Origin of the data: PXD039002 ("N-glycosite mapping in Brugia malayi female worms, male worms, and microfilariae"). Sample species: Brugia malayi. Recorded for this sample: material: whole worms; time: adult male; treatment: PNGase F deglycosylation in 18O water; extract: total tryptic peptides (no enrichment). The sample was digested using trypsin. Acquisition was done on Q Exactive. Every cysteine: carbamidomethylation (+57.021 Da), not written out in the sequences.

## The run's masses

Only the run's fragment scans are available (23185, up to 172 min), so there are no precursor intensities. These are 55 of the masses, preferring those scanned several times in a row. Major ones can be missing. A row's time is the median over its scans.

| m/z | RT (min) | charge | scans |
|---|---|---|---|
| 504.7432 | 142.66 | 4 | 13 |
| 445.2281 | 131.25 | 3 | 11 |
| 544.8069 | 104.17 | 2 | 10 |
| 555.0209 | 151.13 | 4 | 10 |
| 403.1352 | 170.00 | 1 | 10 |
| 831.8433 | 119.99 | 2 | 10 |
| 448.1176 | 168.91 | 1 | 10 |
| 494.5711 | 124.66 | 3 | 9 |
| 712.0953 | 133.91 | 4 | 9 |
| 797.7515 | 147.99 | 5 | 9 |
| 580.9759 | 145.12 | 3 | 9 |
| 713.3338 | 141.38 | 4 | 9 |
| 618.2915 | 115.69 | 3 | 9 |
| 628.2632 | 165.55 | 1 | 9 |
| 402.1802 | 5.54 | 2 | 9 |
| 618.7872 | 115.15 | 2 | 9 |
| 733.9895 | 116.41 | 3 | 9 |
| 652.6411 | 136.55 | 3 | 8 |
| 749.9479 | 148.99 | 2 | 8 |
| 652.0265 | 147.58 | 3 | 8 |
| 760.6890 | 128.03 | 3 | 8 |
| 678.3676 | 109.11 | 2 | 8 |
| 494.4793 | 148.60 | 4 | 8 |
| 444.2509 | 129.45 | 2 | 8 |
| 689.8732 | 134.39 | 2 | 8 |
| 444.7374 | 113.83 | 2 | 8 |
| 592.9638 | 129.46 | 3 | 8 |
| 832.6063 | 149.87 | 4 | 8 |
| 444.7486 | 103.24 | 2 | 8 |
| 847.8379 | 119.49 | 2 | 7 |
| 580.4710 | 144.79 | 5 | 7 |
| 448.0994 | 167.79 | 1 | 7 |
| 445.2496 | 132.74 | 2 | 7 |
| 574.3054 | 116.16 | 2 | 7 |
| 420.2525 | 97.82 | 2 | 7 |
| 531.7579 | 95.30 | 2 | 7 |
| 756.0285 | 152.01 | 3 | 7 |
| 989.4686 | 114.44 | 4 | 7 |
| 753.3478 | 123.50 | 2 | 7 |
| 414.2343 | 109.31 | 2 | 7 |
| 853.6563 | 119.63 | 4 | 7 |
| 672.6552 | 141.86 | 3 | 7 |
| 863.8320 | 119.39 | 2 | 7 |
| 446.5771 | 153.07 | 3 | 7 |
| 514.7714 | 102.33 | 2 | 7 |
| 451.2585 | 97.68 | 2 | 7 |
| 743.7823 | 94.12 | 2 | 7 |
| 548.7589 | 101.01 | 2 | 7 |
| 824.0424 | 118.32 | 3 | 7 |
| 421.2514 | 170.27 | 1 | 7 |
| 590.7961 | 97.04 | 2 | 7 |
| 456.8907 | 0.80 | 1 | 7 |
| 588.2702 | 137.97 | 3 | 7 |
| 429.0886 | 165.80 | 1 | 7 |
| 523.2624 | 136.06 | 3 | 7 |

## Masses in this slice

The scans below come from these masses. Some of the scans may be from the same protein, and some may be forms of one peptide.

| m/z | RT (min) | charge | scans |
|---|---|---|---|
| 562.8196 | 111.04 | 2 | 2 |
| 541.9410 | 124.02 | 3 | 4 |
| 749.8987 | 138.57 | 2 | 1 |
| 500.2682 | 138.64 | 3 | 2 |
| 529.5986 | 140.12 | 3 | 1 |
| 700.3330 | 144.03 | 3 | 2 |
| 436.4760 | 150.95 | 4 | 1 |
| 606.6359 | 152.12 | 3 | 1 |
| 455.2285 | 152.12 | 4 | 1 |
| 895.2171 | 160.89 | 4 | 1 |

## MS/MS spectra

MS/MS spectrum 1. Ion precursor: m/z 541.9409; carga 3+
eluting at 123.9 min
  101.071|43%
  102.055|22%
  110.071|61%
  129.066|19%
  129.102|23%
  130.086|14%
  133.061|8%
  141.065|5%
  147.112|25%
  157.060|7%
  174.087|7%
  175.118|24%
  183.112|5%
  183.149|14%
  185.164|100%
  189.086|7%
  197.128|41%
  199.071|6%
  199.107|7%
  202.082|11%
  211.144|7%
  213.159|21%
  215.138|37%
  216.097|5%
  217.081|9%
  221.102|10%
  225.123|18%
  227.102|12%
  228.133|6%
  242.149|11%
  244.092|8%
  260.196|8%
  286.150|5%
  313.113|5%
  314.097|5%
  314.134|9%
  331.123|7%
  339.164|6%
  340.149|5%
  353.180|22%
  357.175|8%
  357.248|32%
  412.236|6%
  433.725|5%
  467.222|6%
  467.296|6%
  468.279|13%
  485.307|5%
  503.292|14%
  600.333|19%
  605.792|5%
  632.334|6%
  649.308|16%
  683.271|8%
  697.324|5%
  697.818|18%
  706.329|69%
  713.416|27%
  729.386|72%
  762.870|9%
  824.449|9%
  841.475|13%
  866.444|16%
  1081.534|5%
Peak assignments: imm. Q (101.071); imm. E (102.055); imm. H (110.071); int NS-CO (174.087); y1 (175.118); a2 (185.164); int SE-CO (189.086); int SE-H2O (199.071); int PE-CO (199.107); int NS (202.082); b2 (213.159); int SQ (216.097); int SE (217.081); int PE (227.102); int IN (228.133); int LQ (242.149); y2-NH3 (286.150); int NSE-H2O (313.113); int PES (314.134); int NSE (331.123); y7++ (433.725); y4 (503.292); y10++ (605.792); y5 (632.334); y11++ (649.308); y12-H2O++ (697.324); y12-NH3++ (697.818); y12++ (706.329); y6 (729.386); y13++ (762.870); y7 (866.444); y9 (1081.534)
Shortlist: {"VINSESQHPESLQR": 0.99}
From: Prion-like-, putative (Bma-ketn-1, A0A4E9FQM8)
Probable co-eluting peptide: ELQLDQPLK/2 at m/z 542.31, with y1 (147.112); y2 (260.196); y3 (357.248); y4 (485.307); y5 (600.333); y6 (713.416); y7 (841.475)

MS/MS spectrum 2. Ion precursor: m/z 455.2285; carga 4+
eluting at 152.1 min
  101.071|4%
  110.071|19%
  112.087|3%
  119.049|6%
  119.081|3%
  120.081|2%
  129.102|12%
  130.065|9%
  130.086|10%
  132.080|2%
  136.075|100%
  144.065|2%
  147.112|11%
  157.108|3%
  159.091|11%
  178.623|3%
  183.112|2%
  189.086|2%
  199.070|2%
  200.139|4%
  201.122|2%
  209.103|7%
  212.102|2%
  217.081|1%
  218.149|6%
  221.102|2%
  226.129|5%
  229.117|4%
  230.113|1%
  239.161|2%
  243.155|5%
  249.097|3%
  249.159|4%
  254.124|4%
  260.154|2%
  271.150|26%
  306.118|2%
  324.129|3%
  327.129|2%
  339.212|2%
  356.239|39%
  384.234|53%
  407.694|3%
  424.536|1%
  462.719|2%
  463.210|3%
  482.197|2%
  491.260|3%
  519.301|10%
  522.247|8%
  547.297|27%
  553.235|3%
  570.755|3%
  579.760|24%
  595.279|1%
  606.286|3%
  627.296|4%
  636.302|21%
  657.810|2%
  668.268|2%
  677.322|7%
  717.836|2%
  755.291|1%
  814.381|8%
Peak assignments: imm. Q (101.071); imm. H (110.071); imm. R-NH3 (112.087); y1-H2O (129.102); y1-NH3 (130.086); imm. Y (136.075); y1 (147.112); imm. W (159.091); int DT-CO (189.086); int DT-H2O (199.070); y2-H2O (200.139); y2-NH3 (201.122); int HA (209.103); int TQ-H2O (212.102); int DT (217.081); y2 (218.149); int LD (229.117); int TQ (230.113); a2 (243.155); b2-NH3 (254.124); b2 (271.150); int HAD (324.129); a3 (356.239); b3 (384.234); y7++ (407.694); y11+++ (424.536); y8-H2O++ (462.719); y8-NH3++ (463.210); int DTQH (482.197); y4 (491.260); a4 (519.301); y9++ (522.247); b4 (547.297); y10-H2O++ (570.755); y10++ (579.760); y5 (606.286); y11-H2O++ (627.296); y11++ (636.302); y6 (677.322); y12++ (717.836); y7 (814.381)
Shortlist: {"RNIYLDTQHADSWAK": 0.99}
From: Prion-like-, putative (Bma-ketn-1, A0A4E9FQM8)

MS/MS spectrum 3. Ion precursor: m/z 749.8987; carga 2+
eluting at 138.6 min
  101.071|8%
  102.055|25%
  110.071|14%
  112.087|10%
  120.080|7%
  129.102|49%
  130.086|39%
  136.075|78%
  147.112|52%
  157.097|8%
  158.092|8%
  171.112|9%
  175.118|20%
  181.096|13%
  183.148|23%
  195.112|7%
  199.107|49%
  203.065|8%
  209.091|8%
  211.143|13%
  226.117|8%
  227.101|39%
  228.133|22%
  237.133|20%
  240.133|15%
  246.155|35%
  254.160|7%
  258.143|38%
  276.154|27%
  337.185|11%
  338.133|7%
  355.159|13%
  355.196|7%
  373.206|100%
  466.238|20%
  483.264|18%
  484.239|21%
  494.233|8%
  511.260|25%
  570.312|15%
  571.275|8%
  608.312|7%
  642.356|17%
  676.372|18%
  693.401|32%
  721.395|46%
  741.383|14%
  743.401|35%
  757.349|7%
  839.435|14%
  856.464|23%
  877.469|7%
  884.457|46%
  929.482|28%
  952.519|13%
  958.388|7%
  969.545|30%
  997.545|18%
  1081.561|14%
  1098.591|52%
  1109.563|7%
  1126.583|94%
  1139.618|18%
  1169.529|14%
Peak assignments: imm. Q (101.071); imm. E (102.055); imm. R-NH3 (112.087); y1-H2O (129.102); y1-NH3 (130.086); imm. Y (136.075); y1 (147.112); int PI-CO (183.148); int EP-CO (199.107); int EP-H2O (209.091); int PI (211.143); int PQ (226.117); int EP (227.101); b2-NH3 (237.133); b2 (254.160); y2-H2O (258.143); y2 (276.154); int PQE (355.159); y3-H2O (355.196); y3 (373.206); a4 (483.264); y4-H2O (484.239); b4-NH3 (494.233); b4 (511.260); b5 (608.312); a6 (693.401); b6 (721.395); precursor-NH3++ (741.383); a7 (856.464); b7 (884.457); a8 (969.545); b8 (997.545); a9 (1098.591); b9-NH3 (1109.563); b9 (1126.583)
Shortlist: {"RPQEPIYLEPEK": 0.99}
From: Prion-like-, putative (Bma-ketn-1, A0A4E9FQM8)

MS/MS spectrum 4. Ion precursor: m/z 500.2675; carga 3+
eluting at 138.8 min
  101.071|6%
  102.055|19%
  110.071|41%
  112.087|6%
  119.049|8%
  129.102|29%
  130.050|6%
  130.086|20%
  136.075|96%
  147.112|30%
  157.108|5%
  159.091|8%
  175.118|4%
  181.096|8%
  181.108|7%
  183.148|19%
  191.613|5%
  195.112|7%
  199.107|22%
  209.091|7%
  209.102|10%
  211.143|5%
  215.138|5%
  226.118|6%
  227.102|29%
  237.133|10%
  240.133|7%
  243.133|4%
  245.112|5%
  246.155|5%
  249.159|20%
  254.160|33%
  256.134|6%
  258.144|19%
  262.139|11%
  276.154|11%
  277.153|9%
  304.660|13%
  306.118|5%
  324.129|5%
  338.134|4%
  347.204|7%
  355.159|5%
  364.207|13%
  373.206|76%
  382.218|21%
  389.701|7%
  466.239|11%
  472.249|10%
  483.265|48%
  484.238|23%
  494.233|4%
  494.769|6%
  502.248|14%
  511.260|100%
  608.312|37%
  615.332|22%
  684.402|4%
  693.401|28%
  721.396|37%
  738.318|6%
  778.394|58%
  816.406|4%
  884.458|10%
Same neutral mass as scan 3, in a different charge state and at about the same time. The peaks in common include scan 3's b2, b4, b5, b6, b7, y1, y2 and y3.
Peak assignments: imm. Q (101.071); imm. E (102.055); imm. R-NH3 (112.087); y1-H2O (129.102); y1-NH3 (130.086); imm. Y (136.075); y1 (147.112); int PI-CO (183.148); b3++ (191.613); int EP-CO (199.107); int EP-H2O (209.091); int PI (211.143); int LE-CO (215.138); int PQ (226.118); int EP (227.102); b2-NH3 (237.133); int LE (243.133); int IY-CO (249.159); b2 (254.160); b4++ (256.134); y2-H2O (258.144); y2 (276.154); int IY (277.153); b5++ (304.660); int PQE (355.159); b3-H2O (364.207); y3 (373.206); b3 (382.218); y6++ (389.701); a4 (483.265); y4-H2O (484.238); b4-NH3 (494.233); y8++ (494.769); y4 (502.248); b4 (511.260); b5 (608.312); y5 (615.332); a6 (693.401); b6 (721.396); y6 (778.394); b7 (884.458)
Shortlist: {"RPQEPIYLEPEK": 0.99}
From: Prion-like-, putative (Bma-ketn-1, A0A4E9FQM8)

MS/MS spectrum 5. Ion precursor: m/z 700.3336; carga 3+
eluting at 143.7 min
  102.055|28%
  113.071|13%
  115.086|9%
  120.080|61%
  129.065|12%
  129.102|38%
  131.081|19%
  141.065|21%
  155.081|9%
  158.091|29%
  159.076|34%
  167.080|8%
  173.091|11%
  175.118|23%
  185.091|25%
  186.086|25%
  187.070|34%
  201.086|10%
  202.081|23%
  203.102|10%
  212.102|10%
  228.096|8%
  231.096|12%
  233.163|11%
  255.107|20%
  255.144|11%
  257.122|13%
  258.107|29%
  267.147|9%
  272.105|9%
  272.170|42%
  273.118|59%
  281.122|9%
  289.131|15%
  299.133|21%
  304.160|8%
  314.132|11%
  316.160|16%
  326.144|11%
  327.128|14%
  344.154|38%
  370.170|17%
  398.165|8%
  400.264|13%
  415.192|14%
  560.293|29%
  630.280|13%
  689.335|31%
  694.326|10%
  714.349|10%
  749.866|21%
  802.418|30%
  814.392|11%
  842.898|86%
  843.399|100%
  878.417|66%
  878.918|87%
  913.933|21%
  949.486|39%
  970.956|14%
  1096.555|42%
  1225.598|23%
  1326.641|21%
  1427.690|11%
Peak assignments: imm. E (102.055); imm. F (120.080); int AG (129.065); a2 (131.081); b2-H2O (141.065); int AT-H2O (155.081); y1-NH3 (158.091); b2 (159.076); int AT (173.091); y1 (175.118); int TT-H2O (185.091); int NA (186.086); int GE (187.070); int EA (201.086); int SN (202.081); int TT (203.102); int TE (231.096); b3-H2O (255.107); y2-NH3 (255.144); int NAA (257.122); int AGE (258.107); y2 (272.170); b3 (273.118); int CK (289.131); a4 (316.160); b4-H2O (326.144); b4-NH3 (327.128); b4 (344.154); b5-NH3 (398.165); y3 (400.264); b5 (415.192); y4 (560.293); y5 (689.335); precursor-H2O+++ (694.326); y11++ (714.349); y12++ (749.866); y6 (802.418); y13++ (814.392); y14++ (842.898); y14++ 13C (843.399); y15++ (878.417); y15++ 13C (878.918); y16++ (913.933); y7 (949.486); y17++ (970.956); y8 (1096.555); y9 (1225.598); y10 (1326.641); y11 (1427.690)
Shortlist: {"ASNAAGEATTEFFIECKPR": 0.99}
From: Prion-like-, putative (Bma-ketn-1, A0A4E9FQM8)

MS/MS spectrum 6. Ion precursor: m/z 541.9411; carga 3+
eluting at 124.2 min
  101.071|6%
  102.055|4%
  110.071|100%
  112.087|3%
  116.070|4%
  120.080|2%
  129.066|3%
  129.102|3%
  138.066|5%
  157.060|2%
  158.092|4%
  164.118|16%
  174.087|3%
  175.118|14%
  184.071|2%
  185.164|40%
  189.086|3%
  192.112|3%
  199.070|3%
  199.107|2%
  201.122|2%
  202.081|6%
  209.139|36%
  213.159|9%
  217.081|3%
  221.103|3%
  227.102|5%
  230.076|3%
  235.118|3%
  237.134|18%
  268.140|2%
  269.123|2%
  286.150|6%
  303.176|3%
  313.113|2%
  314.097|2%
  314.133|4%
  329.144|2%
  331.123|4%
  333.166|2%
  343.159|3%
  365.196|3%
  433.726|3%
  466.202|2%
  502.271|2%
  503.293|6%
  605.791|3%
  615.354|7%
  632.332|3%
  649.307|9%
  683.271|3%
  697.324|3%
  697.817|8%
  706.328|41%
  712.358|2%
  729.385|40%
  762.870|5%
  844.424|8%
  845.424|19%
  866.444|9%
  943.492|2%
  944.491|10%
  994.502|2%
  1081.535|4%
Same precursor as scan 1 and at about the same time. Shared peaks include that scan's y6, y7, y7++, y9, y10++, y11++, y12++ and y13++.
Peak assignments: imm. Q (101.071); imm. E (102.055); imm. H (110.071); imm. R-NH3 (112.087); y1-NH3 (158.092); int NS-CO (174.087); y1 (175.118); int NS-H2O (184.071); a2 (185.164); int SE-CO (189.086); int SE-H2O (199.070); int PE-CO (199.107); int SL (201.122); int NS (202.081); b2 (213.159); int SE (217.081); int PE (227.102); int HP (235.118); y2-NH3 (286.150); y2 (303.176); int NSE-H2O (313.113); int PES (314.133); int NSE (331.123); y6++ (365.196); y7++ (433.726); y4 (503.293); y10++ (605.791); y5 (632.332); y11++ (649.307); y12-H2O++ (697.324); y12-NH3++ (697.817); y12++ (706.328); y6-NH3 (712.358); y6 (729.385); y13++ (762.870); y7 (866.444); y8 (994.502); y9 (1081.535)
Shortlist: {"VINSESQHPESLQR": 0.99}
From: Prion-like-, putative (Bma-ketn-1, A0A4E9FQM8)
Probable co-eluting peptide: HVNDLAQQR/2 at m/z 540.78, with b2 (237.134); b4 (466.202); y4 (502.271); y5 (615.354); y7 (844.424); y8 (943.492)

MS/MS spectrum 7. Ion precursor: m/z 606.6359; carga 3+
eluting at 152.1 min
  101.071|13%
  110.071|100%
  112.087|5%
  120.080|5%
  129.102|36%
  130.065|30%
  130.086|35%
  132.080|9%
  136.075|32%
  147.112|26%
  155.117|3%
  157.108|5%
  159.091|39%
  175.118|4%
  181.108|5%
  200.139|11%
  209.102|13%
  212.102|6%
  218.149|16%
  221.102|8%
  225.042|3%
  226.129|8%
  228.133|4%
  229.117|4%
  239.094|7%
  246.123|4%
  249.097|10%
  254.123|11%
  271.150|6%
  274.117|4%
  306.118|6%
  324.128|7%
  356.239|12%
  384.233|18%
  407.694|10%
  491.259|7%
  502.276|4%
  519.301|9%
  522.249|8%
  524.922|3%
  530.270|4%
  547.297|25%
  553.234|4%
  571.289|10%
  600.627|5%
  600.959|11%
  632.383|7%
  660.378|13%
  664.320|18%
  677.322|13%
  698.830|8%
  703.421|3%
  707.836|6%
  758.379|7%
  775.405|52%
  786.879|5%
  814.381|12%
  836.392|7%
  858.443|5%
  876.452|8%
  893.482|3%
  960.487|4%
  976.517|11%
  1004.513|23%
Same neutral mass as scan 2, in a different charge state and at about the same time. The peaks in common include that scan's b4, y1, y2, y4, y6, y7, y7++ and y9++.
Peak assignments: imm. Q (101.071); imm. H (110.071); imm. R-NH3 (112.087); y1-H2O (129.102); y1-NH3 (130.086); imm. Y (136.075); y1 (147.112); imm. W (159.091); int HA-CO (181.108); y2-H2O (200.139); int HA (209.102); y2 (218.149); int NI (228.133); int LD (229.117); int SW-CO (246.123); b2-NH3 (254.123); b2 (271.150); int SW (274.117); int HAD (324.128); a3 (356.239); b3 (384.233); y7++ (407.694); y4 (491.259); a4 (519.301); y9++ (522.249); b4-NH3 (530.270); b4 (547.297); b9++ (571.289); precursor-H2O+++ (600.627); precursor-NH3+++ (600.959); a5 (632.383); b5 (660.378); b11++ (664.320); y6 (677.322); b12-H2O++ (698.830); b12++ (707.836); b6-NH3 (758.379); b6 (775.405); y7 (814.381); b14++ (836.392); b7-H2O (858.443); b7 (876.452); a8 (976.517); b8 (1004.513)
Shortlist: {"RNIYLDTQHADSWAK": 0.99}
From: Prion-like-, putative (Bma-ketn-1, A0A4E9FQM8)

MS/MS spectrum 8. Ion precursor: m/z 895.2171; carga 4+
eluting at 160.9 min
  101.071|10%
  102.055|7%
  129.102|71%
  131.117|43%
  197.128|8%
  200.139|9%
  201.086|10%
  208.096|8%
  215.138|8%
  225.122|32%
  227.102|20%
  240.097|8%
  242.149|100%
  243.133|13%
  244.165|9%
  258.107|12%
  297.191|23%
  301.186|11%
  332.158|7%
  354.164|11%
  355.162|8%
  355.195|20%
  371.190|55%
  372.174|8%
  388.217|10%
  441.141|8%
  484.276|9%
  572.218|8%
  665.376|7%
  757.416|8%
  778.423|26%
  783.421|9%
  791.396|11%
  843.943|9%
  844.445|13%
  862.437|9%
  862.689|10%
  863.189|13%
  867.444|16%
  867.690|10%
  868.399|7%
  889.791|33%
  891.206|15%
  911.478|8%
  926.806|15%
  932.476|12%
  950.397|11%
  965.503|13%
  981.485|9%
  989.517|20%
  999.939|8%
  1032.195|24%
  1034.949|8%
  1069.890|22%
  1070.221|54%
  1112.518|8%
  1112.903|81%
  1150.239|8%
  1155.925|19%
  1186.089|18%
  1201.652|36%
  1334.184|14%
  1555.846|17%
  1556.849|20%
Peak assignments: imm. Q (101.071); imm. E (102.055); y1-H2O (129.102); int AK (200.139); int EA (201.086); int EI-CO (215.138); b2-NH3 (225.122); int PE (227.102); int QE-H2O (240.097); b2 (242.149); int EI (243.133); y2 (244.165); int QE (258.107); int PAK (297.191); y3 (301.186); int PSF (332.158); b3-NH3 (354.164); int PEK (355.195); b3 (371.190); int EIE (372.174); y4 (388.217); b4 (484.276); int PSEEE (572.218); y12++ (665.376); y7 (757.416); y14++ (778.423); b7 (783.421); y15++ (843.943); y15++ 13C (844.445); y24+++ (889.791); b8 (911.478); y25+++ (932.476); y26+++ (965.503); y28+++ (1032.195); y29+++ (1069.890); y29+++ 13C (1070.221); y30+++ (1112.903); y21++ (1186.089); y11 (1201.652); y24++ (1334.184); y14 (1555.846); y14 13C (1556.849)
Shortlist: {"IQEIEAVQPAKPSEEELMPEKPSFIQQLSGPK": 0.90}
From: Prion-like-, putative (Bma-ketn-1, A0A4E9FQM8)

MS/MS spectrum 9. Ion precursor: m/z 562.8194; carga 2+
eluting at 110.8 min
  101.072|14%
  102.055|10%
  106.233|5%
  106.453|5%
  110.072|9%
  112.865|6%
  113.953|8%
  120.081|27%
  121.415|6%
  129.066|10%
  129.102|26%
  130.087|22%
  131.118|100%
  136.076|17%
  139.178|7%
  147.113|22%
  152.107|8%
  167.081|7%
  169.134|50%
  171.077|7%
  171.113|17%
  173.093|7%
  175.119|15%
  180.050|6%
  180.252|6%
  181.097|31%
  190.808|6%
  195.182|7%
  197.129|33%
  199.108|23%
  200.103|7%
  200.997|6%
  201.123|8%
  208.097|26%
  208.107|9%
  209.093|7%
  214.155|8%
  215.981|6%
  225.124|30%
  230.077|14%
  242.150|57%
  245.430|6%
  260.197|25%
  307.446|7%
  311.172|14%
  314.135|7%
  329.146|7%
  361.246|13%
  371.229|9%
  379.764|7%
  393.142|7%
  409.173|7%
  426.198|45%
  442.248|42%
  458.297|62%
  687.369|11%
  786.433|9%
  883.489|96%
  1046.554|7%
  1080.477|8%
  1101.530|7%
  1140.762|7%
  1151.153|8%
Peak assignments: imm. Q (101.072); y1-H2O (129.102); y1-NH3 (130.087); y1 (147.113); a2 (214.155); b2-NH3 (225.124); b2 (242.150); y2 (260.197); int PVN (311.172); int DPT (314.135); int VND (329.146); y3 (361.246); int PVND (426.198); y8++ (442.248); y4 (458.297); y6 (687.369); y7 (786.433); y8 (883.489)
Shortlist: {"LQPVNDPTLK": 0.99}
From: Prion-like-, putative (Bma-ketn-1, A0A4E9FQM8)

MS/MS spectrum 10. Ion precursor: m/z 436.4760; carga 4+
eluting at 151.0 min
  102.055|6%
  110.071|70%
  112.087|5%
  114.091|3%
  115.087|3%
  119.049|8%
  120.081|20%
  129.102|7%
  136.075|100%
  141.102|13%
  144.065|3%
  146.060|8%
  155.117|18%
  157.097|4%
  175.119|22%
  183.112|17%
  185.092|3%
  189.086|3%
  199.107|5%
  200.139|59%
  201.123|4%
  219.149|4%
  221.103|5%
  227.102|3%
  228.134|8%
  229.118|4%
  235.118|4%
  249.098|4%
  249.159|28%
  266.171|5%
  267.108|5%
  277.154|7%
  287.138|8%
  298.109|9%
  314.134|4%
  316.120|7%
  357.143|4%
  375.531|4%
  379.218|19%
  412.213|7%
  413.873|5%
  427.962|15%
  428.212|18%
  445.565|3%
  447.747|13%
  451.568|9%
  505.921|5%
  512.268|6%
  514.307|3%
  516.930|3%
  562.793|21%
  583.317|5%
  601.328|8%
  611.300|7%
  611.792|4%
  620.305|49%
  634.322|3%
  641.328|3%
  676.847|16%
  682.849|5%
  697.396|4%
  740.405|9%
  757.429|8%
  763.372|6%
Peak assignments: imm. E (102.055); imm. H (110.071); imm. R-NH3 (112.087); imm. Y (136.075); y1 (175.119); int SL-H2O (183.112); int PE-CO (199.107); a2 (200.139); int SL (201.123); int PE (227.102); b2 (228.134); int LD (229.118); int HP (235.118); int EH-H2O (249.098); int IY-CO (249.159); y4++ (266.171); int EH (267.108); int IY (277.154); int PES (314.134); y9+++ (375.531); y6++ (379.218); y10+++ (413.873); y7++ (447.747); y11+++ (451.568); y12+++ (505.921); y8++ (512.268); y4-NH3 (514.307); y9++ (562.793); int PESLR (583.317); y10-H2O++ (611.300); y10-NH3++ (611.792); y10++ (620.305); y11++ (676.847); y6-NH3 (740.405); y6 (757.429)
Shortlist: {"NIYLDTEHPESLRR": 0.99}
From: Prion-like-, putative (Bma-ketn-1, A0A4E9FQM8)

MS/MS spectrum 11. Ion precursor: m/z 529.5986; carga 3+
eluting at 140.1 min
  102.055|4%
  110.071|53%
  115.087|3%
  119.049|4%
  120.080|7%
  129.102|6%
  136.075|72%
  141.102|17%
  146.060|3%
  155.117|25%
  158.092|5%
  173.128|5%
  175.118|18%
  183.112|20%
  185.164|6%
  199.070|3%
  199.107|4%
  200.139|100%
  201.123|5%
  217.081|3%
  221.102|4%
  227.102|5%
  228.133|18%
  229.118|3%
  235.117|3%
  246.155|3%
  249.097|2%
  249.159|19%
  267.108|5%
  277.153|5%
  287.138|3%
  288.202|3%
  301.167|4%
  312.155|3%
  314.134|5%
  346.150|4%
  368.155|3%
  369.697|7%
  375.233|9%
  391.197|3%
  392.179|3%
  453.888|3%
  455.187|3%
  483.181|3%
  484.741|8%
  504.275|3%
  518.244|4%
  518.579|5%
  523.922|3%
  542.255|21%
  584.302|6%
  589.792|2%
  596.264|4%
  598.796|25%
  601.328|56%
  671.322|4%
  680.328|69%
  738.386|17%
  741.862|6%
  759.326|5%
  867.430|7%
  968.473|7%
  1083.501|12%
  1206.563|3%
Relative to scan 10, this peptide measures about 156.10 Da lighter. Recurring here: scan 10's b2 and y1. Moved by the same mass, divided by the ion's charge: scan 10's y6 to 601.328 (y5 here), y6++ to 301.167 (y5++ here), y7++ to 369.697 (y6++ here), y9++ to 484.741 (y8++ here), y11++ to 598.796 (y10++ here).
Peak assignments: imm. E (102.055); imm. H (110.071); imm. Y (136.075); y1-NH3 (158.092); int SL-CO (173.128); y1 (175.118); int SL-H2O (183.112); int DT-H2O (199.070); int PE-CO (199.107); a2 (200.139); int SL (201.123); int DT (217.081); int PE (227.102); b2 (228.133); int LD (229.118); int HP (235.117); int EH-H2O (249.097); int IY-CO (249.159); int EH (267.108); int IY (277.153); y2 (288.202); y5++ (301.167); int PES (314.134); int TEH (368.155); y6++ (369.697); y3 (375.233); b3 (391.197); int YLD (392.179); y11+++ (453.888); int DTEH (483.181); y8++ (484.741); b4 (504.275); precursor-NH3+++ (523.922); b9++ (542.255); y5-NH3 (584.302); y10-H2O++ (589.792); y10++ (598.796); y5 (601.328); y11-H2O++ (671.322); y11++ (680.328); y6 (738.386); y7 (867.430); y8 (968.473); b9 (1083.501)
Shortlist: {"NIYLDTEHPESLR": 0.99}
From: Prion-like-, putative (Bma-ketn-1, A0A4E9FQM8)

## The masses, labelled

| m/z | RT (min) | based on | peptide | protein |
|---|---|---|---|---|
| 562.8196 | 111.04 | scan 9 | LQPVNDPTLK | Bma-ketn-1 |
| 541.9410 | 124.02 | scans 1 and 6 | VINSESQHPESLQR | Bma-ketn-1 |
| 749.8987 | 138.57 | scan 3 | RPQEPIYLEPEK | Bma-ketn-1 |
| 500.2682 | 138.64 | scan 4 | RPQEPIYLEPEK | Bma-ketn-1 |
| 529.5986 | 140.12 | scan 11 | NIYLDTEHPESLR | Bma-ketn-1 |
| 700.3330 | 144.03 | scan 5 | ASNAAGEATTEFFIECKPR | Bma-ketn-1 |
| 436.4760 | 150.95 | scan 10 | NIYLDTEHPESLRR | Bma-ketn-1 |
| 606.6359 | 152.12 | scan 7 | RNIYLDTQHADSWAK | Bma-ketn-1 |
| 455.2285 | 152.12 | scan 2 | RNIYLDTQHADSWAK | Bma-ketn-1 |
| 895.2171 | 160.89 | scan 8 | IQEIEAVQPAKPSEEELMPEKPSFIQQLSGPK | Bma-ketn-1 |

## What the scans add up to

- Scans 1, 2, 3, 4, 5, 6, 7, 8, 9, 10 and 11: 8 peptides of Prion-like-, putative (Bma-ketn-1, A0A4E9FQM8). These scans cover residues 1899-1944, 2012-2045, 2091-2100, 2185-2196 and 2297-2310 of its 4897 residues.